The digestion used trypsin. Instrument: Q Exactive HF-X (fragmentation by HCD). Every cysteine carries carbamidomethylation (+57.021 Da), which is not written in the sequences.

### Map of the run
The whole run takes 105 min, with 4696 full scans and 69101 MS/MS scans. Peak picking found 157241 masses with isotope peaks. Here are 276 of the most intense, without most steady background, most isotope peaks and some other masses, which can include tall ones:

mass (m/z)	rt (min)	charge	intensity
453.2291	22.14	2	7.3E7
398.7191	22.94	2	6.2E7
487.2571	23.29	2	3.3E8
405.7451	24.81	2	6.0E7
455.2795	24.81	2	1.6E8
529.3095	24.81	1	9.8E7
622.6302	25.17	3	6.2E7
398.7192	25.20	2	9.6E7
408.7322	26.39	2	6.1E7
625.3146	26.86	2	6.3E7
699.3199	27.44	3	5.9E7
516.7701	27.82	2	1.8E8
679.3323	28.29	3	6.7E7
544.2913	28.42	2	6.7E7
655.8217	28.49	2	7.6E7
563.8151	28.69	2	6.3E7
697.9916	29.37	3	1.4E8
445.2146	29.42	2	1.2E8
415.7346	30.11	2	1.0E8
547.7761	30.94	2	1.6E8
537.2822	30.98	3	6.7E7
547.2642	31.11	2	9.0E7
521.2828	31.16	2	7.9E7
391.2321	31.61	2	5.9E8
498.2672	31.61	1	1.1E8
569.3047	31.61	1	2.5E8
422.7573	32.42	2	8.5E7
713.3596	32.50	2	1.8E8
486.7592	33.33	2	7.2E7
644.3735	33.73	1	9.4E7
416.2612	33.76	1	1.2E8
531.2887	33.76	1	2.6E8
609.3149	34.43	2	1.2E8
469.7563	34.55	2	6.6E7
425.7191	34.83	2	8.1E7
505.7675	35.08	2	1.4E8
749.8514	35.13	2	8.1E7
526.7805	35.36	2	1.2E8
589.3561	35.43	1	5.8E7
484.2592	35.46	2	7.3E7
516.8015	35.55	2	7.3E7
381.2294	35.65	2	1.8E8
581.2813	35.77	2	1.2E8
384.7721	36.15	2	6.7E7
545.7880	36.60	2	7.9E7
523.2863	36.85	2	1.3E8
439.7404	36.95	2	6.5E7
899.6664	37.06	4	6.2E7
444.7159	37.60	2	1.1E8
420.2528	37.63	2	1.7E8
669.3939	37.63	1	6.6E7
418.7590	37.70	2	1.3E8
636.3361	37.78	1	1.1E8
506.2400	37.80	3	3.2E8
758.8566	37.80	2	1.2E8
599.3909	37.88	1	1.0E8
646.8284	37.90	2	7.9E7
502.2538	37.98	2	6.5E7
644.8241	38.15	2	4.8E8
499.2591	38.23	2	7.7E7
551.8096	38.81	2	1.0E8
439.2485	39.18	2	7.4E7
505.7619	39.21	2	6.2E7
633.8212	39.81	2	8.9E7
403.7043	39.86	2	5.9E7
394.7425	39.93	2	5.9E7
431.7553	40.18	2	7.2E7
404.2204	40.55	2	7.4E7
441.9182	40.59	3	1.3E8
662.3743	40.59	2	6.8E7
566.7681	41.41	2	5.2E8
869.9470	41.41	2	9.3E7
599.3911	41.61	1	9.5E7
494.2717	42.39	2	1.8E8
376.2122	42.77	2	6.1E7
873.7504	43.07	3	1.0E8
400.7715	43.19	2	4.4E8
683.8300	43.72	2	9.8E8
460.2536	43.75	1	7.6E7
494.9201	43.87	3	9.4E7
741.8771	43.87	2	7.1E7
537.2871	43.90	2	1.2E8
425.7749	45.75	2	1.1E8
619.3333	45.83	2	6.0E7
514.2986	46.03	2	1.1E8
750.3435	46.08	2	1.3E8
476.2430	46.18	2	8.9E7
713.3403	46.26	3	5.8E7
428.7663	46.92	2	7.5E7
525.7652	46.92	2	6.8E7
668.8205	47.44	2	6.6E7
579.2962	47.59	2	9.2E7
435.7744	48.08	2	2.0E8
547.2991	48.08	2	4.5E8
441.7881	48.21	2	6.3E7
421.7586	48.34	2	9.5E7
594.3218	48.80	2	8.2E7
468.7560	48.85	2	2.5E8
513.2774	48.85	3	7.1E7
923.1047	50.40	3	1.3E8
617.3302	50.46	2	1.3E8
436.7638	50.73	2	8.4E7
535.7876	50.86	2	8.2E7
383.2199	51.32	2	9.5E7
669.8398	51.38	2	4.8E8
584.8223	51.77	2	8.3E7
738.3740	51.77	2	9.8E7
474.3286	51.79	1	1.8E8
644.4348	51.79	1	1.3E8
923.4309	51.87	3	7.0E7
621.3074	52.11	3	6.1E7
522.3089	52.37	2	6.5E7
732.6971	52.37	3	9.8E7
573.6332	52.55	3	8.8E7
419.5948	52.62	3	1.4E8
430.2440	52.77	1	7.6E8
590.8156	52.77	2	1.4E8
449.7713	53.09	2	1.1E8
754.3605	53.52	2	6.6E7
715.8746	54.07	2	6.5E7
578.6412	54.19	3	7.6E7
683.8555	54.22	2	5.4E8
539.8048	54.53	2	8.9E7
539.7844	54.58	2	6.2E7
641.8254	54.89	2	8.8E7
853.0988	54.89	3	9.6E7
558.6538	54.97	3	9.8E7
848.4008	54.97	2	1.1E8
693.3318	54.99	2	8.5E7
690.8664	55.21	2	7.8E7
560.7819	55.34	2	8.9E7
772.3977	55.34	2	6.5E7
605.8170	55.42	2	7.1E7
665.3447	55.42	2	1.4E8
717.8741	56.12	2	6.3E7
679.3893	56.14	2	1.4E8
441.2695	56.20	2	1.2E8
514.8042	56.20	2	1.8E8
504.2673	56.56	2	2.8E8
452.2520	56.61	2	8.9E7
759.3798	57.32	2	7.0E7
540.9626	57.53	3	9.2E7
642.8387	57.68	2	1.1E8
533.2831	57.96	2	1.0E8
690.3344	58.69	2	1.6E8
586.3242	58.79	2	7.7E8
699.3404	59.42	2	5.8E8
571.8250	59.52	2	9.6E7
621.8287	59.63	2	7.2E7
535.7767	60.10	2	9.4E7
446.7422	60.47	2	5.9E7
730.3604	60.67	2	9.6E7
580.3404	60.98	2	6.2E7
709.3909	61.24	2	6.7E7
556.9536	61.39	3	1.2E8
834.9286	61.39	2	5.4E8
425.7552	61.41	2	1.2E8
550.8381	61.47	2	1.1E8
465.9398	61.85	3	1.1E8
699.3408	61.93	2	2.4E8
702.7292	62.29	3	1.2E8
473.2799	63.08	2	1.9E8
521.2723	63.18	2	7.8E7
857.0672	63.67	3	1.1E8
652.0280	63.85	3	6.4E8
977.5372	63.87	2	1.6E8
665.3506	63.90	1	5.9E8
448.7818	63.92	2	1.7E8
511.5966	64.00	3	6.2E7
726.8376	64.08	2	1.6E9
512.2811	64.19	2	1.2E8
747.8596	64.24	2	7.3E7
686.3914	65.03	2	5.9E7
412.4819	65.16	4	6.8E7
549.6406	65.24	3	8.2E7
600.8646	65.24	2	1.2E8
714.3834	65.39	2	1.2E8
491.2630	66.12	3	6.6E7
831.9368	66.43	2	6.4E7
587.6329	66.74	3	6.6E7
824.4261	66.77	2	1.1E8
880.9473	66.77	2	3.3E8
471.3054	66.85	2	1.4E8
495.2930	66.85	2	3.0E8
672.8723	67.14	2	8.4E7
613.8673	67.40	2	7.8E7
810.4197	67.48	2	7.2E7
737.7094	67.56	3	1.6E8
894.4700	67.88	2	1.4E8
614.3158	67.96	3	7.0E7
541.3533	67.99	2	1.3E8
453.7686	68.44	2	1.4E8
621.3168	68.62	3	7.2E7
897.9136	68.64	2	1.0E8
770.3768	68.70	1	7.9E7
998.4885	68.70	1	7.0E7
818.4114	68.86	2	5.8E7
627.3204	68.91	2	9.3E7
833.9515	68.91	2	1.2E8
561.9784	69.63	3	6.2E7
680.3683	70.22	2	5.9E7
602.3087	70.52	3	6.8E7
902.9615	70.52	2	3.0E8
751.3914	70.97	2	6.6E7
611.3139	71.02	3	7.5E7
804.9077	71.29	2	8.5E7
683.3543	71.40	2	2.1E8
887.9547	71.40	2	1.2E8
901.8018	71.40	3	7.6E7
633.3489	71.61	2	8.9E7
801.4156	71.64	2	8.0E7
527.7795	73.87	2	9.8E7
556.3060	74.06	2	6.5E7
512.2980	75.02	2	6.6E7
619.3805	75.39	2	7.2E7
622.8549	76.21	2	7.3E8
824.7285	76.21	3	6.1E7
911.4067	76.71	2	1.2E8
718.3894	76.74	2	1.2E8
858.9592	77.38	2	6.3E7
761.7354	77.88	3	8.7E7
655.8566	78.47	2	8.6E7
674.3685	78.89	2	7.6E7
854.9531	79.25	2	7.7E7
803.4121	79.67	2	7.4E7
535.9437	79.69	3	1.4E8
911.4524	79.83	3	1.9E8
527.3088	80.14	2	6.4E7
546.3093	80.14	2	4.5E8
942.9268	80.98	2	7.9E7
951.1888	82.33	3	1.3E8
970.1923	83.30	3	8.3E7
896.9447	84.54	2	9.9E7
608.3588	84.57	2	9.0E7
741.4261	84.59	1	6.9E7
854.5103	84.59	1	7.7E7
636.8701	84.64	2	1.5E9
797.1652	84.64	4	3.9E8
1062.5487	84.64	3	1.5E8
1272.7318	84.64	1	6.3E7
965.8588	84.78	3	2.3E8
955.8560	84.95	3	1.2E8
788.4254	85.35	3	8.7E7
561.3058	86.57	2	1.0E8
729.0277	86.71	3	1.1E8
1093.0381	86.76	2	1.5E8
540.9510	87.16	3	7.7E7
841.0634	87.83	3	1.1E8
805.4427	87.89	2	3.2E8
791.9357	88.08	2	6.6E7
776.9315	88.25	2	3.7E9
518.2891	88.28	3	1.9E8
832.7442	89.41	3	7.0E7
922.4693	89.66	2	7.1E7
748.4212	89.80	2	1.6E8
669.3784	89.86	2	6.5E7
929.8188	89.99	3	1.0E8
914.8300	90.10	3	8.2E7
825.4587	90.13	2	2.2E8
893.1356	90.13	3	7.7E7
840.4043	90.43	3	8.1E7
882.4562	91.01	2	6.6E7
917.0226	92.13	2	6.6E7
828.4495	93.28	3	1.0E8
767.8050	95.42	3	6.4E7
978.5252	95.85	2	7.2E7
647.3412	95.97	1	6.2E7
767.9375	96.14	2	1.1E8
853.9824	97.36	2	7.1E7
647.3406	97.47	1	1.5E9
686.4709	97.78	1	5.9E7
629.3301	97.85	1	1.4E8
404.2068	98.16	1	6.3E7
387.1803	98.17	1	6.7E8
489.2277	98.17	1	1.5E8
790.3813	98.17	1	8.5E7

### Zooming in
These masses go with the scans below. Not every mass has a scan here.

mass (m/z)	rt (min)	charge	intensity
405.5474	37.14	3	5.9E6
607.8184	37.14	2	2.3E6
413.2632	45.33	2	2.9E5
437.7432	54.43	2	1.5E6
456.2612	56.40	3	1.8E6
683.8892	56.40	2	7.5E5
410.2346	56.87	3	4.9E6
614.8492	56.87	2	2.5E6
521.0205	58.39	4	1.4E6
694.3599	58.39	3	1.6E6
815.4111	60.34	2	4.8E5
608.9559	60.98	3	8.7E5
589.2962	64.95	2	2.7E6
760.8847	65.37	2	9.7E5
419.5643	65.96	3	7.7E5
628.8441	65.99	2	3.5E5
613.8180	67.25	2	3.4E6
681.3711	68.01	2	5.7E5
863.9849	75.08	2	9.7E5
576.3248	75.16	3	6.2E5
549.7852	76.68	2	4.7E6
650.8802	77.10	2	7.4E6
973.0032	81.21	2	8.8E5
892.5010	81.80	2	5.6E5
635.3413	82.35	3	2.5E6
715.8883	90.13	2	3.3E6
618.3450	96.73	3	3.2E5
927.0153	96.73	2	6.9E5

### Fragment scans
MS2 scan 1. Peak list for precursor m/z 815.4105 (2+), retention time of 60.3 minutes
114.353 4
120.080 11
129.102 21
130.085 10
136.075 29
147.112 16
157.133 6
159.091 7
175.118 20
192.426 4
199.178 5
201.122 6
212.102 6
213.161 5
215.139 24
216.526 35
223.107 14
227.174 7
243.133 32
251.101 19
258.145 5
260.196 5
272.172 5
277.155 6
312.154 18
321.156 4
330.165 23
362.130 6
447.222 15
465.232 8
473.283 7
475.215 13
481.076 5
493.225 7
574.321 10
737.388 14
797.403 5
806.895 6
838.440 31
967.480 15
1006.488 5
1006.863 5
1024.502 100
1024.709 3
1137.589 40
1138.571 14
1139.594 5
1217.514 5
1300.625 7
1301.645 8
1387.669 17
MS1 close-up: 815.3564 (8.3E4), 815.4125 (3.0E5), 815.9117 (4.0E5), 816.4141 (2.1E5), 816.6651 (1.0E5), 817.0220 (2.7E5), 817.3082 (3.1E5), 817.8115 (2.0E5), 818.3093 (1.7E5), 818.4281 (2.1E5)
Ions assigned: 175.118 y1 +R, 473.283 y4 +GQI, 574.321 y5 +T, 737.388 y6 +Y, 838.440 y7 +T, 967.480 y8 +E, 1024.502 y9 +G, 1137.589 y10 +L, 1387.669 y12 +SY, 243.133 b2 +LE, 330.165 b3 +S, 493.225 b4 +Y, 1006.488 y9-H2O, 312.154 b3-H2O, 475.215 b4-H2O, 215.139 a2, 465.232 a4, 806.895 precursor-NH3++, 223.107 internal SY-CO, 251.101 internal SY, 277.155 internal YL, 136.075 imm(Y)
Match: LESYLGETYTGQIR
Confidence: 99%

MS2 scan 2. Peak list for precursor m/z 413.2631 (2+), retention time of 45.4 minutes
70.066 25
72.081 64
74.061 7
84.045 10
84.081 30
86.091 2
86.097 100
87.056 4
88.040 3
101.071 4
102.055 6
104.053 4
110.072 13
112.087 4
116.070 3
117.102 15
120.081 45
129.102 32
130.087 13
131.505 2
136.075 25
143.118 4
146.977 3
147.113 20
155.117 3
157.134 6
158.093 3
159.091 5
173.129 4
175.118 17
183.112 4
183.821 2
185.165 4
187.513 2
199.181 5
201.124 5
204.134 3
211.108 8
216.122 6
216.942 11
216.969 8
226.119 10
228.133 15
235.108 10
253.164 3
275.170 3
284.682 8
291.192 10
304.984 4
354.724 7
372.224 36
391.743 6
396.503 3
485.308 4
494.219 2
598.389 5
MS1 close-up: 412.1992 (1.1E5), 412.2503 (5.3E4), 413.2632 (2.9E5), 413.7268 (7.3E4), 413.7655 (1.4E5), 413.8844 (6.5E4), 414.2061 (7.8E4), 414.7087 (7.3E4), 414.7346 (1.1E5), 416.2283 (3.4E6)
Ions assigned: 147.113 y1 +K, 275.170 y2 +Q, 372.224 y3 +P, 485.308 y4 +L, 598.389 y5 +L, 228.133 b2 +VQ, 129.102 y1-H2O, 130.087 y1-NH3, 211.108 b2-NH3, 226.119 internal PQ, 70.066 imm(P), 72.081 imm(V), 84.045 imm(Q-NH3), 84.081 imm(K-NH3), 86.097 imm(L/I), 101.071 imm(Q)
Match: VQLLPQK
Confidence: 80%

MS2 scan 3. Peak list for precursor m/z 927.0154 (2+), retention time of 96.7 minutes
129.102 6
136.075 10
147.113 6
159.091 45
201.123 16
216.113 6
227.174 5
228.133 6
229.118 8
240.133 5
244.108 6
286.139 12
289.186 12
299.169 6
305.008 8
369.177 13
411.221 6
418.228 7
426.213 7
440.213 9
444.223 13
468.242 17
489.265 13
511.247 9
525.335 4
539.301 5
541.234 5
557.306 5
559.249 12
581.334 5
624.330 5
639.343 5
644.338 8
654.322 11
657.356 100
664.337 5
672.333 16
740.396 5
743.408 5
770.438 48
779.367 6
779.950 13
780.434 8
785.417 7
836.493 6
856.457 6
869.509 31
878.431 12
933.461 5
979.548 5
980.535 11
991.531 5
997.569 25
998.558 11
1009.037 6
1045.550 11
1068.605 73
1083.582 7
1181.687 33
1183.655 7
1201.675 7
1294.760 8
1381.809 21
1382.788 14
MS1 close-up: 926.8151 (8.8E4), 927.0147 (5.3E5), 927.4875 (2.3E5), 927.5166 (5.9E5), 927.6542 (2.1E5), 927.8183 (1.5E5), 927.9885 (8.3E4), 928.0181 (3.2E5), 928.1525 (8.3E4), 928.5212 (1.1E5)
Ions assigned: 147.113 y1 +K, 289.186 y3 +AA, 418.228 y4 +E, 489.265 y5 +A, 657.356 y7 +PA, 770.438 y8 +L, 869.509 y9 +V, 997.569 y10 +Q, 1068.605 y11 +A, 1181.687 y12 +L, 1294.760 y13 +L, 1381.809 y14 +S, 229.118 b2 +DL, 286.139 b3 +G, 559.249 b5 +WS, 672.333 b6 +L, 785.417 b7 +L, 856.457 b8 +A, 1083.582 b10 +QV, 129.102 y1-H2O, 639.343 y7-H2O, 979.548 y10-H2O, 980.535 y10-NH3, 541.234 b5-H2O, 654.322 b6-H2O, 201.123 a2, 644.338 a6, 216.113 internal GW-CO, 227.174 internal LL, 228.133 internal QV, 240.133 internal PAA, 244.108 internal GW, 299.169 internal AQV, 369.177 internal PAAE, 440.213 internal PAAEA, 444.223 internal LGWS, 511.247 internal PAAEAA, 159.091 imm(W)
Match: DLGWSLLAQVLPAAEAAK
Confidence: 99%

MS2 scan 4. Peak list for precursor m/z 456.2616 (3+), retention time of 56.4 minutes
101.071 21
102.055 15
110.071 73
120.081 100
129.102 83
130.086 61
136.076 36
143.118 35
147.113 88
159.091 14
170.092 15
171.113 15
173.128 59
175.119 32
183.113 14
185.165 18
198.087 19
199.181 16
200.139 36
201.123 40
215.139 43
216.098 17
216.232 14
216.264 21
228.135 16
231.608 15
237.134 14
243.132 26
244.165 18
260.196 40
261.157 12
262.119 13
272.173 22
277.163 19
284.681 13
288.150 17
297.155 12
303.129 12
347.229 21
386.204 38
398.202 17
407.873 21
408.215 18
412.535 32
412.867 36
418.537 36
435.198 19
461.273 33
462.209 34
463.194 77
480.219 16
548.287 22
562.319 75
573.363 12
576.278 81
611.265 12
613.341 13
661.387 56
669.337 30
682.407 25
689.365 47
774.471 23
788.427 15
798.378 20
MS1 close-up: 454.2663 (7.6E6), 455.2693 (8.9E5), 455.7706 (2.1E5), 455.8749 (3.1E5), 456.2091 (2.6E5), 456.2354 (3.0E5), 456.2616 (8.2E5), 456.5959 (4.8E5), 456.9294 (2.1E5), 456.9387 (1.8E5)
Ions assigned: 147.113 y1 +K, 260.196 y2 +L, 347.229 y3 +S, 461.273 y4 +N, 562.319 y5 +T, 661.387 y6 +V, 774.471 y7 +L, 480.219 b4, 297.155 b5++ +L, 129.102 y1-H2O, 130.086 y1-NH3, 462.209 b4-H2O, 463.194 b4-NH3, 231.608 b4-H2O++, 576.278 b5-NH3, 288.150 b5-H2O++, 689.365 b6-NH3, 788.427 b7-NH3, 101.071 a1, 216.098 a2, 173.128 internal VT-CO, 183.113 internal VT-H2O, 201.123 internal VT, 237.134 internal VH, 303.129 internal TNS, 110.071 imm(H)
Match: QDVHLLVTNSLK
Confidence: 99%

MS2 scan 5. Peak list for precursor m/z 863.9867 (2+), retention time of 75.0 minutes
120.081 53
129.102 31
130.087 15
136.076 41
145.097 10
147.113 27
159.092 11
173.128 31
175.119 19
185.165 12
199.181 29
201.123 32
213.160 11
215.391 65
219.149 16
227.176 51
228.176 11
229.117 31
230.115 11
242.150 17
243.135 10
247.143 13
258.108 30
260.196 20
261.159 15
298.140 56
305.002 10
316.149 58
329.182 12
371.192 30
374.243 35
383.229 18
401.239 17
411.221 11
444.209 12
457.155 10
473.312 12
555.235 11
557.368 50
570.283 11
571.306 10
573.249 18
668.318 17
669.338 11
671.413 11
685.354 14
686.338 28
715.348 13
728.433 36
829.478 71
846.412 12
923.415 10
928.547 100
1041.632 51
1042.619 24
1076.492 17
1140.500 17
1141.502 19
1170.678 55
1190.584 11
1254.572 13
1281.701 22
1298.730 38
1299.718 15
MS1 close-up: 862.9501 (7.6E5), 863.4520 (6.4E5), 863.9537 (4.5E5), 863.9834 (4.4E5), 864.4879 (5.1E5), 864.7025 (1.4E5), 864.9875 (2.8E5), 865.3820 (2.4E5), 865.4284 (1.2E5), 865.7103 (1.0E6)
Ions assigned: 147.113 y1 +K, 260.196 y2 +I, 557.368 y5 +PTV, 671.413 y6 +N, 728.433 y7 +G, 829.478 y8 +T, 928.547 y9 +V, 1041.632 y10 +I, 1170.678 y11 +E, 1298.730 y12 +Q, 229.117 b2 +ID, 316.149 b3 +S, 686.338 b6 +IQE, 129.102 y1-H2O, 130.087 y1-NH3, 1281.701 y12-NH3, 298.140 b3-H2O, 411.221 b4-H2O, 668.318 b6-H2O, 201.123 a2, 185.165 internal IV-CO, 213.160 internal IV, 230.115 internal QE-CO, 242.150 internal IQ, 243.135 internal EI, 258.108 internal QE, 329.182 internal SIQ, 371.192 internal IQE, 444.209 internal DSIQ
Match: IDSIQEIVTGNPTVIK
Confidence: 99%

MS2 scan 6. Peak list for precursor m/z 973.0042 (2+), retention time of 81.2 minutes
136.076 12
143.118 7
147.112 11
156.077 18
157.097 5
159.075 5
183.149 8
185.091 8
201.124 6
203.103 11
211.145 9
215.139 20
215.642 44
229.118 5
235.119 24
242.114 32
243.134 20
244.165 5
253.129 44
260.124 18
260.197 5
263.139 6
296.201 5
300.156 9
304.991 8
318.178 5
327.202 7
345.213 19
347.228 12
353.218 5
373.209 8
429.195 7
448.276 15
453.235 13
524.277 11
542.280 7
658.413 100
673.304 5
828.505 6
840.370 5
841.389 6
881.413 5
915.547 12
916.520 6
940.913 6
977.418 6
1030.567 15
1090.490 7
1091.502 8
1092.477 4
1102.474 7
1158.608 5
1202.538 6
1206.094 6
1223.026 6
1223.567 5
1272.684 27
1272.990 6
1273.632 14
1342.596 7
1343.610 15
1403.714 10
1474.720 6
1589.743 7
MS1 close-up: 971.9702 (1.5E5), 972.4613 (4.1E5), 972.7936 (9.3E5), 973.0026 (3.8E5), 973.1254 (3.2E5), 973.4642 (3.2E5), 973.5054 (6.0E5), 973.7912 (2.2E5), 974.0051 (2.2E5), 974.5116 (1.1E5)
Ions assigned: 147.112 y1 +K, 260.197 y2 +L, 347.228 y3 +S, 448.276 y4 +T, 658.413 y6 +PL, 828.505 y8 +GI, 915.547 y9 +S, 1030.567 y10 +D, 1272.684 y12 +NQ, 1403.714 y13 +M, 243.134 b2 +EL, 542.280 b5 +LDA, 453.235 b4-H2O, 524.277 b5-H2O, 215.139 a2, 300.156 internal LDA
Match: ELLDAMNQDSGIPLTSLK
Confidence: 99%

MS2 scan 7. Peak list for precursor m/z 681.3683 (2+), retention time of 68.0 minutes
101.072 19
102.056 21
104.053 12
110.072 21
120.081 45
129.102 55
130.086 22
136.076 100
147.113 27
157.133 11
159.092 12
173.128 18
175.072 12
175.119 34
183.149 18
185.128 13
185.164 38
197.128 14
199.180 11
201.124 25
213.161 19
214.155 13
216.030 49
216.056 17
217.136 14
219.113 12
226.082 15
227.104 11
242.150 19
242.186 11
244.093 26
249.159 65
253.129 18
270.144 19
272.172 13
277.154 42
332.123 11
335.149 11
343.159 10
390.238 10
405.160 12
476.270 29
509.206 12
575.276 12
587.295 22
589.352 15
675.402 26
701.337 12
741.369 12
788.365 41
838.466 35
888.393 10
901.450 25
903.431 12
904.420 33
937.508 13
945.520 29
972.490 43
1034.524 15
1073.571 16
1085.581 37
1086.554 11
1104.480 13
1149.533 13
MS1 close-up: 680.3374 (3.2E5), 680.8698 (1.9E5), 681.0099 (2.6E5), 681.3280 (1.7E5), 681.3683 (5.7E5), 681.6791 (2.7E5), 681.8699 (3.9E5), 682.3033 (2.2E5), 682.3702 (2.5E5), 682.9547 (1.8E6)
Ions assigned: 175.119 y1 +R, 272.172 y2 +P, 587.295 y5 +PSM, 701.337 y6 +N, 788.365 y7 +S, 901.450 y8 +L, 972.490 y9 +A, 1085.581 y10 +I, 277.154 b2 +YI, 390.238 b3 +I, 249.159 a2, 104.053 imm(M), 136.076 imm(Y)
Match: YIIALSNPSMPR
Confidence: 99%

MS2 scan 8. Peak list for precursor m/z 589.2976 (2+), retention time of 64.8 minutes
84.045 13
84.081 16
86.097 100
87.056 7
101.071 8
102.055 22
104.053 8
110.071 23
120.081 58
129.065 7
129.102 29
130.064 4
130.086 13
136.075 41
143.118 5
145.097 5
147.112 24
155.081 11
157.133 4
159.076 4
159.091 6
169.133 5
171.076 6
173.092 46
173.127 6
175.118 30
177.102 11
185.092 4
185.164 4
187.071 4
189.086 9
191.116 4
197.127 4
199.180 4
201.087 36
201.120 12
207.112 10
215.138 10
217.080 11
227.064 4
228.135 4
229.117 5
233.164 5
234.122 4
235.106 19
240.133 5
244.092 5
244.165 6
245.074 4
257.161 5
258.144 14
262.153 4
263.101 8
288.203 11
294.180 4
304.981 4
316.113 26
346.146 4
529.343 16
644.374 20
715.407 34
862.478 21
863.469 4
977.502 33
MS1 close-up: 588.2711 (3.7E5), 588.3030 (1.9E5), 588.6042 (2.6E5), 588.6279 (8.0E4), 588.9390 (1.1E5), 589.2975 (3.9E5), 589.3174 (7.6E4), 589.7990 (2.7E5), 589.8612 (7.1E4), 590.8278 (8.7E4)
Ions assigned: 175.118 y1 +R, 288.203 y2 +L, 529.343 y4 +QI, 644.374 y5 +D, 715.407 y6 +A, 862.478 y7 +F, 977.502 y8 +D, 201.087 b2 +AE, 316.113 b3 +D, 173.092 a2, 159.076 internal AD-CO, 187.071 internal AD, 217.080 internal ED-CO, 227.064 internal ED-H2O, 235.106 internal DF-CO, 244.092 internal DQ, 245.074 internal ED, 263.101 internal DF, 84.045 imm(E-H2O), 86.097 imm(L/I), 101.071 imm(Q), 102.055 imm(E), 120.081 imm(F)
Match: AEDFADQILR
Confidence: 99%

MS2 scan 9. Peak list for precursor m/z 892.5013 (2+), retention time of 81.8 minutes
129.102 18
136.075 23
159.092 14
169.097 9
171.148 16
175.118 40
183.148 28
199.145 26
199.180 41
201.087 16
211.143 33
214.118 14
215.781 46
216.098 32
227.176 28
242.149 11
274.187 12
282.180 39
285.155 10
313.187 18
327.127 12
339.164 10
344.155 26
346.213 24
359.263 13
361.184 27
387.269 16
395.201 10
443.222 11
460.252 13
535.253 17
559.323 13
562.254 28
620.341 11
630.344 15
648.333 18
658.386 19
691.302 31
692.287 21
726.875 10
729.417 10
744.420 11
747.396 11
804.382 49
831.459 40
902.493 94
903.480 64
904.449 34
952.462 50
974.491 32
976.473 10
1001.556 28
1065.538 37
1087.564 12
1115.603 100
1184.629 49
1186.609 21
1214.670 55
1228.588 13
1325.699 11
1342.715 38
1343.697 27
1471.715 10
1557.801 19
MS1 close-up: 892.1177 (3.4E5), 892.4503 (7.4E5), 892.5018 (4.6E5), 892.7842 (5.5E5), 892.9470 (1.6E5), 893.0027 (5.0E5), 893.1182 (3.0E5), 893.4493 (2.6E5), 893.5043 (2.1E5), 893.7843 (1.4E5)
Ions assigned: nothing assigned
Match: no reliable match

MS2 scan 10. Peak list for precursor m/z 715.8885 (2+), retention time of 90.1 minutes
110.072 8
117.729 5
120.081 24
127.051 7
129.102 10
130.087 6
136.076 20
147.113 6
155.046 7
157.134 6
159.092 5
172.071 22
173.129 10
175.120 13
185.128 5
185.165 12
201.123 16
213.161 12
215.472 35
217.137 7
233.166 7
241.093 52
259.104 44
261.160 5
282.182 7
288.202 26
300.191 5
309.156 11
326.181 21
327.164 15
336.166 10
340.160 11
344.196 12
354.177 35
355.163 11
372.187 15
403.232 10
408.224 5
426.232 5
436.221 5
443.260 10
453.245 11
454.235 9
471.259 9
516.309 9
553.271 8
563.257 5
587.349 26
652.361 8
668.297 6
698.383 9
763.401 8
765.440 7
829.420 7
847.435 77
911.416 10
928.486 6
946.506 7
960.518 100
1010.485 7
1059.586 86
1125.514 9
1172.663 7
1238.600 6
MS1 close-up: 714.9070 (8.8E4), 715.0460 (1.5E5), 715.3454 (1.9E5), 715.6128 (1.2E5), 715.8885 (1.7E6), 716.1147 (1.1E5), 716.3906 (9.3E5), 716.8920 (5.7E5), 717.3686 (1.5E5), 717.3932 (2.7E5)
Ions assigned: 288.202 y2 +RI, 403.232 y3 +D, 516.309 y4 +L, 587.349 y5 +A, 847.435 y7 +ME, 960.518 y8 +I, 1059.586 y9 +V, 1172.663 y10 +I, 172.071 b2 +GN, 259.104 b3 +S, 372.187 b4 +I, 471.259 b5 +V, 698.383 y6-H2O, 829.420 y7-H2O, 155.046 b2-NH3, 241.093 b3-H2O, 354.177 b4-H2O, 355.163 b4-NH3, 453.245 b5-H2O, 454.235 b5-NH3, 443.260 a5, 157.134 internal AL-CO, 173.129 internal SI-CO, 185.128 internal AL, 185.165 internal IV-CO, 201.123 internal SI, 213.161 internal IV, 282.182 internal SIV-H2O, 300.191 internal SIV
Match: GNSIVIMEALDRI
Confidence: 99%

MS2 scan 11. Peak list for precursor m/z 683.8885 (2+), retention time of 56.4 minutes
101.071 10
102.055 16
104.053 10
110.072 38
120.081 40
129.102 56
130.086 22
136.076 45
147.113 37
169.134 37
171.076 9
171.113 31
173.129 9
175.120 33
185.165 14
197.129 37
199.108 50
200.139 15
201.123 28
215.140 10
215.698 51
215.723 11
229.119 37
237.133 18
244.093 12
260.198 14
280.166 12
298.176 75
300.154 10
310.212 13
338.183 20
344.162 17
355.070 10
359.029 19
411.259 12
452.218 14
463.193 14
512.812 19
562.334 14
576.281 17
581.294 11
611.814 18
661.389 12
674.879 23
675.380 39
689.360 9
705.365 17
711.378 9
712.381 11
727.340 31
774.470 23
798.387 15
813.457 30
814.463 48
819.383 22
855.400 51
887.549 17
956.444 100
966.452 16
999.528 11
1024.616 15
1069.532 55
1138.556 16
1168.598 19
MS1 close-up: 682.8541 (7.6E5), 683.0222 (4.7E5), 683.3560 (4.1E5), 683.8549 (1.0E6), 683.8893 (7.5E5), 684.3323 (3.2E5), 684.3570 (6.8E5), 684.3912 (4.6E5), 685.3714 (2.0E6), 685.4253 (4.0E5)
The same neutral mass as scan 4, at another charge and at about the same time. Recurring here: that scan's y1, y2, y6 and y7.
Ions assigned: 147.113 y1 +K, 260.198 y2 +L, 661.389 y6, 774.470 y7 +L, 887.549 y8 +L, 1024.616 y9 +H, 512.812 y9++, 244.093 b2 +QD, 129.102 y1-H2O, 130.086 y1-NH3, 463.193 b4-NH3, 576.281 b5-NH3, 689.360 b6-NH3, 101.071 a1, 674.879 precursor-H2O++, 675.380 precursor-NH3++, 110.072 imm(H)
Match: QDVHLLVTNSLK
Confidence: 99%

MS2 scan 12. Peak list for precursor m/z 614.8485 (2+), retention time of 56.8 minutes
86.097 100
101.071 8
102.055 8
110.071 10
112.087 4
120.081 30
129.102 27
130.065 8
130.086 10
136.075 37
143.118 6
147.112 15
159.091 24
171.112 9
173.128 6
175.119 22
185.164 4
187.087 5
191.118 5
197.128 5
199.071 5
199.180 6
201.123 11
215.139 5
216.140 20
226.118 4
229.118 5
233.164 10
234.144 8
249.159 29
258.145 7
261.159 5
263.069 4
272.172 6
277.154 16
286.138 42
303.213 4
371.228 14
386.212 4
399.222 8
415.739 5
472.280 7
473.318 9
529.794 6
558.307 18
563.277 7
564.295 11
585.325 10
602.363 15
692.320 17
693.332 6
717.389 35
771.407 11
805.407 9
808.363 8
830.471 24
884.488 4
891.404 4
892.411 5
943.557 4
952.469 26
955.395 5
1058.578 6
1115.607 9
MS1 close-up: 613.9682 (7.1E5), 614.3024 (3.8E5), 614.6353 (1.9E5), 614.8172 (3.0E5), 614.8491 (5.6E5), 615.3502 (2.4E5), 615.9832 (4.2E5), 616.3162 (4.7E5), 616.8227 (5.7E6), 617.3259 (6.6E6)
Ions assigned: 175.119 y1 +R, 303.213 y2 +K, 473.318 y4 +GL, 602.363 y5 +E, 717.389 y6 +D, 830.471 y7 +L, 415.739 y7++, 943.557 y8 +L, 472.280 y8++, 1058.578 y9 +D, 529.794 y9++, 1115.607 y10 +G, 558.307 y10++, 171.112 b2 +LG, 286.138 b3 +D, 399.222 b4 +L, 143.118 a2, 258.145 a3, 371.228 a4, 201.123 internal DL-CO, 229.118 internal DL, 86.097 imm(L/I), 102.055 imm(E), 112.087 imm(R-NH3)
Match: LGDLLDEGLKR
Confidence: 99%

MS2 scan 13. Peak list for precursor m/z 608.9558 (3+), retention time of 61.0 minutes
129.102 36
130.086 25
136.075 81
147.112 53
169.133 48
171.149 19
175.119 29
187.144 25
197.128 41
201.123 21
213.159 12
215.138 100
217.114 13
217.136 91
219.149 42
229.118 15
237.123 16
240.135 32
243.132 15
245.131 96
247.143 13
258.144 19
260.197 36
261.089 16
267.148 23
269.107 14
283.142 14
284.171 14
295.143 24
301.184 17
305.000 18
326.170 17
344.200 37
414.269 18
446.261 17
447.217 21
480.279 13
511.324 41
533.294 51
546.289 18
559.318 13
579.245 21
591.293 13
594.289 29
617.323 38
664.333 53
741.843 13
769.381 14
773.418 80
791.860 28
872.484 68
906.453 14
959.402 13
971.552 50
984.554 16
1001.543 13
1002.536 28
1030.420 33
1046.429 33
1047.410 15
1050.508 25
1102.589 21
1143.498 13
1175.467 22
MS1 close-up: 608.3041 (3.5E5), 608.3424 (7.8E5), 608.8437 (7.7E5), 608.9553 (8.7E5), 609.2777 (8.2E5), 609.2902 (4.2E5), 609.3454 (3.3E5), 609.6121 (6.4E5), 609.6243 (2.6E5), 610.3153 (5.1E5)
Ions assigned: 147.112 y1 +K, 260.197 y2 +L, 446.261 y4 +GE, 533.294 y5 +S, 267.148 y5++, 664.333 y6 +M, 1050.508 y10, 594.289 y11++ +H, 791.860 y14++ +TYM, 243.132 b2 +EL, 129.102 y1-H2O, 130.086 y1-NH3, 258.144 y5-H2O++, 326.170 b3-H2O, 1030.420 b9-H2O, 1143.498 b10-H2O, 215.138 a2, 136.075 imm(Y)
Match: ELTYMHSEGIMSGELK
Confidence: 99%

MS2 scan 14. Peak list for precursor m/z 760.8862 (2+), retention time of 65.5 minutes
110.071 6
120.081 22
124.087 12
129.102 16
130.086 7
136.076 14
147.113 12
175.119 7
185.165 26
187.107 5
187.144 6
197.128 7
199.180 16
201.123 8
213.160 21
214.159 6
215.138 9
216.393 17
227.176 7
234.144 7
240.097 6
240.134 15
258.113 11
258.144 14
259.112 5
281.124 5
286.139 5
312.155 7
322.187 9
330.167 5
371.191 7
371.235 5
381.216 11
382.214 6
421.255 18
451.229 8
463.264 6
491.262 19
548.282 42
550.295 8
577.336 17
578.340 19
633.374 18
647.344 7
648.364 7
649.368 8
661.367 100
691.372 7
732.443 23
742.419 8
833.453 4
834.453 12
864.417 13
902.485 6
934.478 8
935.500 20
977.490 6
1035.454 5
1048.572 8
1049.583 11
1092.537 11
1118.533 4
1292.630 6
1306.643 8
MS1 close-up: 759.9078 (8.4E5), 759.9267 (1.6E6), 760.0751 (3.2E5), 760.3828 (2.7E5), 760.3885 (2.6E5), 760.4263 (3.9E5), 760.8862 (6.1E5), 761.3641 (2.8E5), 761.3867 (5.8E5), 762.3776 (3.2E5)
Ions assigned: 175.119 y1 +R, 864.417 y7, 977.490 y8 +L, 1092.537 y9 +D, 1306.643 y11 +DV, 215.138 b2 +LT, 330.167 b3 +D, 197.128 b2-H2O, 312.155 b3-H2O, 187.144 a2, 136.076 imm(Y)
Match: LTDVDLSYNDLPR
Confidence: 90%

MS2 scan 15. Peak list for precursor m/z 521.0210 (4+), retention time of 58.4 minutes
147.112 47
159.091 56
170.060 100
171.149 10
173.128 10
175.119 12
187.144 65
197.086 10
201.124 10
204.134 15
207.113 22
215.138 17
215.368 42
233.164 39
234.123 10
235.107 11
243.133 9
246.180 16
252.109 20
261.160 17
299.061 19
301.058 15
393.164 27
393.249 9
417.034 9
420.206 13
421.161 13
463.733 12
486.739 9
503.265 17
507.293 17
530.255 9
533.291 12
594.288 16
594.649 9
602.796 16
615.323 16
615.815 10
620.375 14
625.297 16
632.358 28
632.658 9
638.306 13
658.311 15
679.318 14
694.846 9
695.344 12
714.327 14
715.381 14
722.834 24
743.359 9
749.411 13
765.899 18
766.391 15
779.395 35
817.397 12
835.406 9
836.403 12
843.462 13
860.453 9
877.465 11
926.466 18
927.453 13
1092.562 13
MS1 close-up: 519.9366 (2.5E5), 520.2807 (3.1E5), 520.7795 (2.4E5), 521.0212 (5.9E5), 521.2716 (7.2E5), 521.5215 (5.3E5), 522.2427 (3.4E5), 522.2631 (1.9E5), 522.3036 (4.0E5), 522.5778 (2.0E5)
Ions assigned: 147.112 y1 +K, 246.180 y2 +V, 393.249 y3 +F, 507.293 y4 +N, 620.375 y5 +L, 749.411 y6 +E, 877.465 y7 +Q, 503.265 y8++ +Q, 1092.562 y9 +S, 615.323 y10++ +H, 715.381 y12++ +SI, 765.899 y13++ +T, 602.796 b11++, 860.453 y7-NH3, 594.288 b11-NH3++, 658.311 b12-NH3++, 722.834 b13-NH3++, 836.403 b15-NH3++, 252.109 internal GGH, 159.091 imm(W)
Match: WGGHLTSIHSQQELNFVK
Confidence: 99%

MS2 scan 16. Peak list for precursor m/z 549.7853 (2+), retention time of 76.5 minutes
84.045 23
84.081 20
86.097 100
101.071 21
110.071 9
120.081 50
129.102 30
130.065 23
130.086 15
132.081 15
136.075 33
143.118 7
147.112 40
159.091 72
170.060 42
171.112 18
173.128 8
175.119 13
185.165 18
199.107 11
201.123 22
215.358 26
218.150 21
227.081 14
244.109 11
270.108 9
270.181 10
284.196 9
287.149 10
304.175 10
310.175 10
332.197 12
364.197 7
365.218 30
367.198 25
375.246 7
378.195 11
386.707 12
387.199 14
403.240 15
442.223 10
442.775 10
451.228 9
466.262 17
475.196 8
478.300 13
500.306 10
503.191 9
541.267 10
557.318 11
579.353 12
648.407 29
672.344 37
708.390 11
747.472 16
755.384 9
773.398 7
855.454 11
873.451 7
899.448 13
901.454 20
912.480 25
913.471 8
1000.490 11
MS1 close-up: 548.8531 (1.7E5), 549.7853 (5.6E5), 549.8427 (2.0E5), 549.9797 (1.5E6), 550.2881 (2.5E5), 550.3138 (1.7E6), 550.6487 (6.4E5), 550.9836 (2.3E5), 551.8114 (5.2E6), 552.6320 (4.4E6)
Ions assigned: 147.112 y1 +K, 310.175 y2 +Y, 367.198 y3 +G, 579.353 y5 +VI, 708.390 y6 +E, 855.454 y7 +F, 912.480 y8 +G, 244.109 b2 +WG, 129.102 y1-H2O, 130.086 y1-NH3, 541.267 precursor-NH3++, 270.181 internal VIG, 84.045 imm(E-H2O), 84.081 imm(K-NH3), 86.097 imm(L/I), 120.081 imm(F), 136.075 imm(Y), 159.091 imm(W)
Match: WGFEVIGYK
Confidence: 98%

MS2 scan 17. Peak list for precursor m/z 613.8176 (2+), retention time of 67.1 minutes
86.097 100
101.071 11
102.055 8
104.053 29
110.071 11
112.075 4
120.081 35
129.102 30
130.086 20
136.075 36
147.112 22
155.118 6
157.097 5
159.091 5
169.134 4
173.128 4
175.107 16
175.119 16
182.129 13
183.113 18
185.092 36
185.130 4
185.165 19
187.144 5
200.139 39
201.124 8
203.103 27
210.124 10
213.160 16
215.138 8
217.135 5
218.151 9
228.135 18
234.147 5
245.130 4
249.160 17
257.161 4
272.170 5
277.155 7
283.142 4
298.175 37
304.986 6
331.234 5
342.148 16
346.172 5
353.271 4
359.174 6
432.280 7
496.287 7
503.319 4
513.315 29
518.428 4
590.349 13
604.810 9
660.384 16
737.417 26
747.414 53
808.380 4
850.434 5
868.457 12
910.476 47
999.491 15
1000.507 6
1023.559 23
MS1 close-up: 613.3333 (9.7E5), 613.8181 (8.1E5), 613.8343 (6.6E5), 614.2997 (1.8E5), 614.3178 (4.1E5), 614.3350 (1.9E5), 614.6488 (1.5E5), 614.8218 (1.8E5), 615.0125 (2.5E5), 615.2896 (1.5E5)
Ions assigned: 147.112 y1 +K, 218.151 y2 +A, 331.234 y3 +L, 432.280 y4 +T, 503.319 y5 +A, 590.349 y6 +S, 737.417 y7 +F, 868.457 y8 +M, 999.491 y9 +M, 228.135 b2 +QV, 359.174 b3 +M, 129.102 y1-H2O, 130.086 y1-NH3, 201.124 y2-NH3, 210.124 b2-H2O, 342.148 b3-NH3, 101.071 a1, 200.139 a2, 604.810 precursor-H2O++, 185.130 internal LA, 187.144 internal TL-CO, 215.138 internal TL, 86.097 imm(L/I), 104.053 imm(M), 120.081 imm(F)
Match: QVMMFSATLAK
Confidence: 99%

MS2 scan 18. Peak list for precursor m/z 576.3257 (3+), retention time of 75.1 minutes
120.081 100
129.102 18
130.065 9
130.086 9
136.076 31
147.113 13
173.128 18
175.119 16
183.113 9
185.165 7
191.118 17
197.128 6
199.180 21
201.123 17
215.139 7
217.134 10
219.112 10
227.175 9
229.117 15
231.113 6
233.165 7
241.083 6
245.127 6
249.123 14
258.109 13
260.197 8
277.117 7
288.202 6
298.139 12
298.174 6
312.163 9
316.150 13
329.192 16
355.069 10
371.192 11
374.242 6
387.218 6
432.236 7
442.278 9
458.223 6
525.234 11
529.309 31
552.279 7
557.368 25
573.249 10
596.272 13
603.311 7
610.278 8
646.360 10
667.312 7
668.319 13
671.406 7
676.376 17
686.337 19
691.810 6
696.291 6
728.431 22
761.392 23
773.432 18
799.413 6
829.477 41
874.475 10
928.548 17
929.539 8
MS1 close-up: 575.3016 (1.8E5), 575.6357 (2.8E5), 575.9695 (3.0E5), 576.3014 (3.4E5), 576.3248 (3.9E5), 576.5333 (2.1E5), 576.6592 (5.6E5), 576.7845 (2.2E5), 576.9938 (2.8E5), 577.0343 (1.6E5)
Same neutral mass as scan 5, in a different charge state and at about the same time. Recurring here: that scan's b6, y1, y2, y5, y6, y7, y8 and y9.
Ions assigned: 147.113 y1 +K, 260.197 y2 +I, 557.368 y5 +PTV, 671.406 y6 +N, 728.431 y7 +G, 829.477 y8 +T, 928.548 y9 +V, 229.117 b2 +ID, 316.150 b3 +S, 686.337 b6 +IQE, 799.413 b7 +I, 129.102 y1-H2O, 130.086 y1-NH3, 298.139 b3-H2O, 668.319 b6-H2O, 201.123 a2, 298.174 internal PTV, 371.192 internal IQE, 458.223 internal SIQE
Match: IDSIQEIVTGNPTVIK
Confidence: 99%

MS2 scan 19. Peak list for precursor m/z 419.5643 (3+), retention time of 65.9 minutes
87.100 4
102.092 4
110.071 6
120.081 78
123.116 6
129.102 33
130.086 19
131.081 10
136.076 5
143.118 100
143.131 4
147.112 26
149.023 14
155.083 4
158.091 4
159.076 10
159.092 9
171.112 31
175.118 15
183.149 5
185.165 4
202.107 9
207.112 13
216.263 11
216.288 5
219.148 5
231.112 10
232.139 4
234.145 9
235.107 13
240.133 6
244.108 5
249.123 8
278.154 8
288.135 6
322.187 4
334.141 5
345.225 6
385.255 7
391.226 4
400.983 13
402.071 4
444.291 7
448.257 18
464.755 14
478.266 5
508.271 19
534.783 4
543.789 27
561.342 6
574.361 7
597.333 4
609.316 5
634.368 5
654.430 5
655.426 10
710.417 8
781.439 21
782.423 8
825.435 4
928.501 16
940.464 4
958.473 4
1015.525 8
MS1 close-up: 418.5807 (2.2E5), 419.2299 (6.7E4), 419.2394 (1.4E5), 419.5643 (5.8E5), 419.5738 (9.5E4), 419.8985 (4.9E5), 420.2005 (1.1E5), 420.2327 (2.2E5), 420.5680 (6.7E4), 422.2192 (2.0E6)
Ions assigned: 147.112 y1 +K, 234.145 y2 +S, 478.266 y4 +PF, 634.368 y5 +R, 781.439 y6 +F, 391.226 y6++, 928.501 y7 +F, 464.755 y7++, 1015.525 y8 +S, 508.271 y8++, 543.789 y9++ +A, 171.112 b2 +AV, 129.102 y1-H2O, 130.086 y1-NH3, 534.783 y9-H2O++, 143.118 a2, 131.081 internal AS-CO, 159.076 internal AS, 207.112 internal SF-CO, 235.107 internal SF, 120.081 imm(F)
Match: AVASFFRPFSK
Confidence: 99%

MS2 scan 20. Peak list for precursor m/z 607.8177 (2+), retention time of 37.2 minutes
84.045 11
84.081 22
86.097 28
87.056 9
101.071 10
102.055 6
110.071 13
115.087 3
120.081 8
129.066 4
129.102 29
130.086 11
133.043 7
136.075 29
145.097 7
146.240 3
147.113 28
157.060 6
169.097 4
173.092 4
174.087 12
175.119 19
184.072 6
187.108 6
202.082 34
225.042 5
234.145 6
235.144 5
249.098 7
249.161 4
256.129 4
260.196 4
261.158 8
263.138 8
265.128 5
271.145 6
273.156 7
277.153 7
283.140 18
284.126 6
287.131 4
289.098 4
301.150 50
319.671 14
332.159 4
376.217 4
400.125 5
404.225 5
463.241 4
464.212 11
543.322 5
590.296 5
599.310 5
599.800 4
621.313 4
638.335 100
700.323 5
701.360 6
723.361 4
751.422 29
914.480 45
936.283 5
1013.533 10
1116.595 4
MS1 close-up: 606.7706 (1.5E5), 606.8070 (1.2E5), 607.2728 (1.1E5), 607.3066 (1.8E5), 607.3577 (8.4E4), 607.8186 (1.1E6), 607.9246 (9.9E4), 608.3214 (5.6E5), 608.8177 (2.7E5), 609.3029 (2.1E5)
Ions assigned: 175.119 y1 +R, 404.225 y4 +TAG, 271.145 y5++ +H, 638.335 y6 +P, 319.671 y6++, 751.422 y7 +L, 376.217 y7++, 914.480 y8 +Y, 202.082 b2 +NS, 301.150 b3 +V, 464.212 b4 +Y, 621.313 y6-NH3, 184.072 b2-H2O, 283.140 b3-H2O, 284.126 b3-NH3, 87.056 a1, 174.087 a2, 273.156 a3, 101.071 internal AG-CO, 129.066 internal AG, 145.097 internal TA-CO, 169.097 internal SV-H2O, 173.092 internal TA, 187.108 internal SV, 235.144 internal VY-CO, 249.161 internal YL-CO, 263.138 internal VY, 277.153 internal YL, 86.097 imm(L/I), 110.071 imm(H), 136.075 imm(Y)
Match: NSVYLPHTAGR
Confidence: 98%

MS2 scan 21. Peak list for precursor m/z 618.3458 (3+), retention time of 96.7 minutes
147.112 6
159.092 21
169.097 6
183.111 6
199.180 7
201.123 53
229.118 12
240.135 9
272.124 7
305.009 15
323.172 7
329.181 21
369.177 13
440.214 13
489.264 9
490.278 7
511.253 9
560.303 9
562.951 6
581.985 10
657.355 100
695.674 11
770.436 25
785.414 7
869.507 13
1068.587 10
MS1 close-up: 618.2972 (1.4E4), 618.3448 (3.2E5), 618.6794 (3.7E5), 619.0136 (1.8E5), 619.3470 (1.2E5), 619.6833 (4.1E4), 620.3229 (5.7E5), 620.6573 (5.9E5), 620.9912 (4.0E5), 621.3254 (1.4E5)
Same neutral mass as scan 3, at another charge and at about the same time. The peaks in common include that scan's b2, b7, y1, y5, y7, y8 and y9.
Ions assigned: 147.112 y1 +K, 489.264 y5, 560.303 y6 +A, 657.355 y7 +P, 329.181 y7++, 770.436 y8 +L, 869.507 y9 +V, 229.118 b2 +DL, 785.414 b7, 490.278 y10-H2O++, 201.123 a2, 169.097 internal PA, 240.135 internal PAA, 272.124 internal AAE, 369.177 internal PAAE, 440.214 internal PAAEA, 511.253 internal PAAEAA, 159.092 imm(W)
Match: DLGWSLLAQVLPAAEAAK
Confidence: 90%

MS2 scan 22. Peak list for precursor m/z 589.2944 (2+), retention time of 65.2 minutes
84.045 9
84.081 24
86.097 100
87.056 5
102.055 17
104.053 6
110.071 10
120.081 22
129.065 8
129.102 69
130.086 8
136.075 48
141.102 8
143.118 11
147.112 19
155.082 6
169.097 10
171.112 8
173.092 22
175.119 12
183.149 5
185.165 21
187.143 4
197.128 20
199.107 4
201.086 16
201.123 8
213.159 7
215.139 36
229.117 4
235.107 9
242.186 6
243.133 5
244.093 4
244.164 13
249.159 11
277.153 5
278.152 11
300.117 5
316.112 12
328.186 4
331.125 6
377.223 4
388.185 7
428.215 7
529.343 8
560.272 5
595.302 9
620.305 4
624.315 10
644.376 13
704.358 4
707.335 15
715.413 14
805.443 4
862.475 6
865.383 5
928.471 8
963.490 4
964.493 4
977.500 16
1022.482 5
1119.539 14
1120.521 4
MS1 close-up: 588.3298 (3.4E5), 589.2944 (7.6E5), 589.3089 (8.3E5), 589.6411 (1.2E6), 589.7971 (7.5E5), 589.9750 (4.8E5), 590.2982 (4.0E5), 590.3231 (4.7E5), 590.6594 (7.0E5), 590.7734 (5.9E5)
The same precursor as scan 8 and at about the same time. The peaks in common include scan 8's b2, b3, y1, y4, y5, y6, y7 and y8.
Ions assigned: 175.119 y1 +R, 529.343 y4 +QIL, 644.376 y5 +D, 715.413 y6 +A, 862.475 y7 +F, 977.500 y8 +D, 201.086 b2 +AE, 316.112 b3 +D, 173.092 a2, 428.215 internal ADQI, 84.045 imm(E-H2O), 86.097 imm(L/I), 102.055 imm(E), 120.081 imm(F)
Match: AEDFADQILR
Confidence: 99%

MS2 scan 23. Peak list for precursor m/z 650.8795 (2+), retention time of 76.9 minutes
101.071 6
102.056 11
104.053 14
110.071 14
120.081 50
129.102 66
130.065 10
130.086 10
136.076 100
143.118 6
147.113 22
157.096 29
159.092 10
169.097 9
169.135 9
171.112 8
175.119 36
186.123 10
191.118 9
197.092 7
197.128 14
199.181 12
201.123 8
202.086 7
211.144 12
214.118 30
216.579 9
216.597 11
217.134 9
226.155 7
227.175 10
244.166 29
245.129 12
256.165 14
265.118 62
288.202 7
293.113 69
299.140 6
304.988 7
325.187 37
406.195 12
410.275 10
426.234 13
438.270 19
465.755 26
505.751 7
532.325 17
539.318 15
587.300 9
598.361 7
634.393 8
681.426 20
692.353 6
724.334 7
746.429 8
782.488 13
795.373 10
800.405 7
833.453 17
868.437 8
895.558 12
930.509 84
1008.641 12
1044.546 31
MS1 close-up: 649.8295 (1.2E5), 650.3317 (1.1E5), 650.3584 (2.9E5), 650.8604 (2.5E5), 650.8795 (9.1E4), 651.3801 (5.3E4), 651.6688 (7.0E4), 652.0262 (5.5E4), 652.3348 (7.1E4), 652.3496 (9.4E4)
Ions assigned: 147.113 y1 +K, 244.166 y2 +P, 681.426 y6, 895.558 y8 +LT, 1008.641 y9 +I, 293.113 b2 +YE, 406.195 b3 +I, 129.102 y1-H2O, 130.086 y1-NH3, 226.155 y2-H2O, 265.118 a2, 325.187 internal PNL, 426.234 internal LTPN, 438.270 internal PNLI, 102.056 imm(E), 136.076 imm(Y)
Match: YEILTPNLIPK
Confidence: 99%

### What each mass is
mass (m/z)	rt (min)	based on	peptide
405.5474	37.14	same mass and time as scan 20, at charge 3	NSVYLPHTAGR
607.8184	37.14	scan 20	NSVYLPHTAGR
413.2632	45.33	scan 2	VQLLPQK (uncertain)
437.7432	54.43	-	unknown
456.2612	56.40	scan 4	QDVHLLVTNSLK
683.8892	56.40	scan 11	QDVHLLVTNSLK
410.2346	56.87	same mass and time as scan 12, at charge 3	LGDLLDEGLKR
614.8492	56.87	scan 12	LGDLLDEGLKR
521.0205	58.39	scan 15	WGGHLTSIHSQQELNFVK
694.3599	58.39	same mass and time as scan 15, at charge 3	WGGHLTSIHSQQELNFVK
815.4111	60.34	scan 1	LESYLGETYTGQIR
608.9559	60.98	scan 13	ELTYMHSEGIMSGELK
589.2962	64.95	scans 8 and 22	AEDFADQILR
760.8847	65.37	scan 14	LTDVDLSYNDLPR
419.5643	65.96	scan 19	AVASFFRPFSK
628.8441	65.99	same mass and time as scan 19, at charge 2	AVASFFRPFSK
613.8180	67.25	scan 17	QVMMFSATLAK
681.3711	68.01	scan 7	YIIALSNPSMPR
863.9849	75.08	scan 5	IDSIQEIVTGNPTVIK
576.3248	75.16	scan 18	IDSIQEIVTGNPTVIK
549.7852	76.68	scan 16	WGFEVIGYK
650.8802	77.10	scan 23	YEILTPNLIPK
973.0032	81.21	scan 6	ELLDAMNQDSGIPLTSLK
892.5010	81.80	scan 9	unknown
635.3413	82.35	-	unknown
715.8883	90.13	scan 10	GNSIVIMEALDRI
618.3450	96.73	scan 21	DLGWSLLAQVLPAAEAAK
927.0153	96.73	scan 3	DLGWSLLAQVLPAAEAAK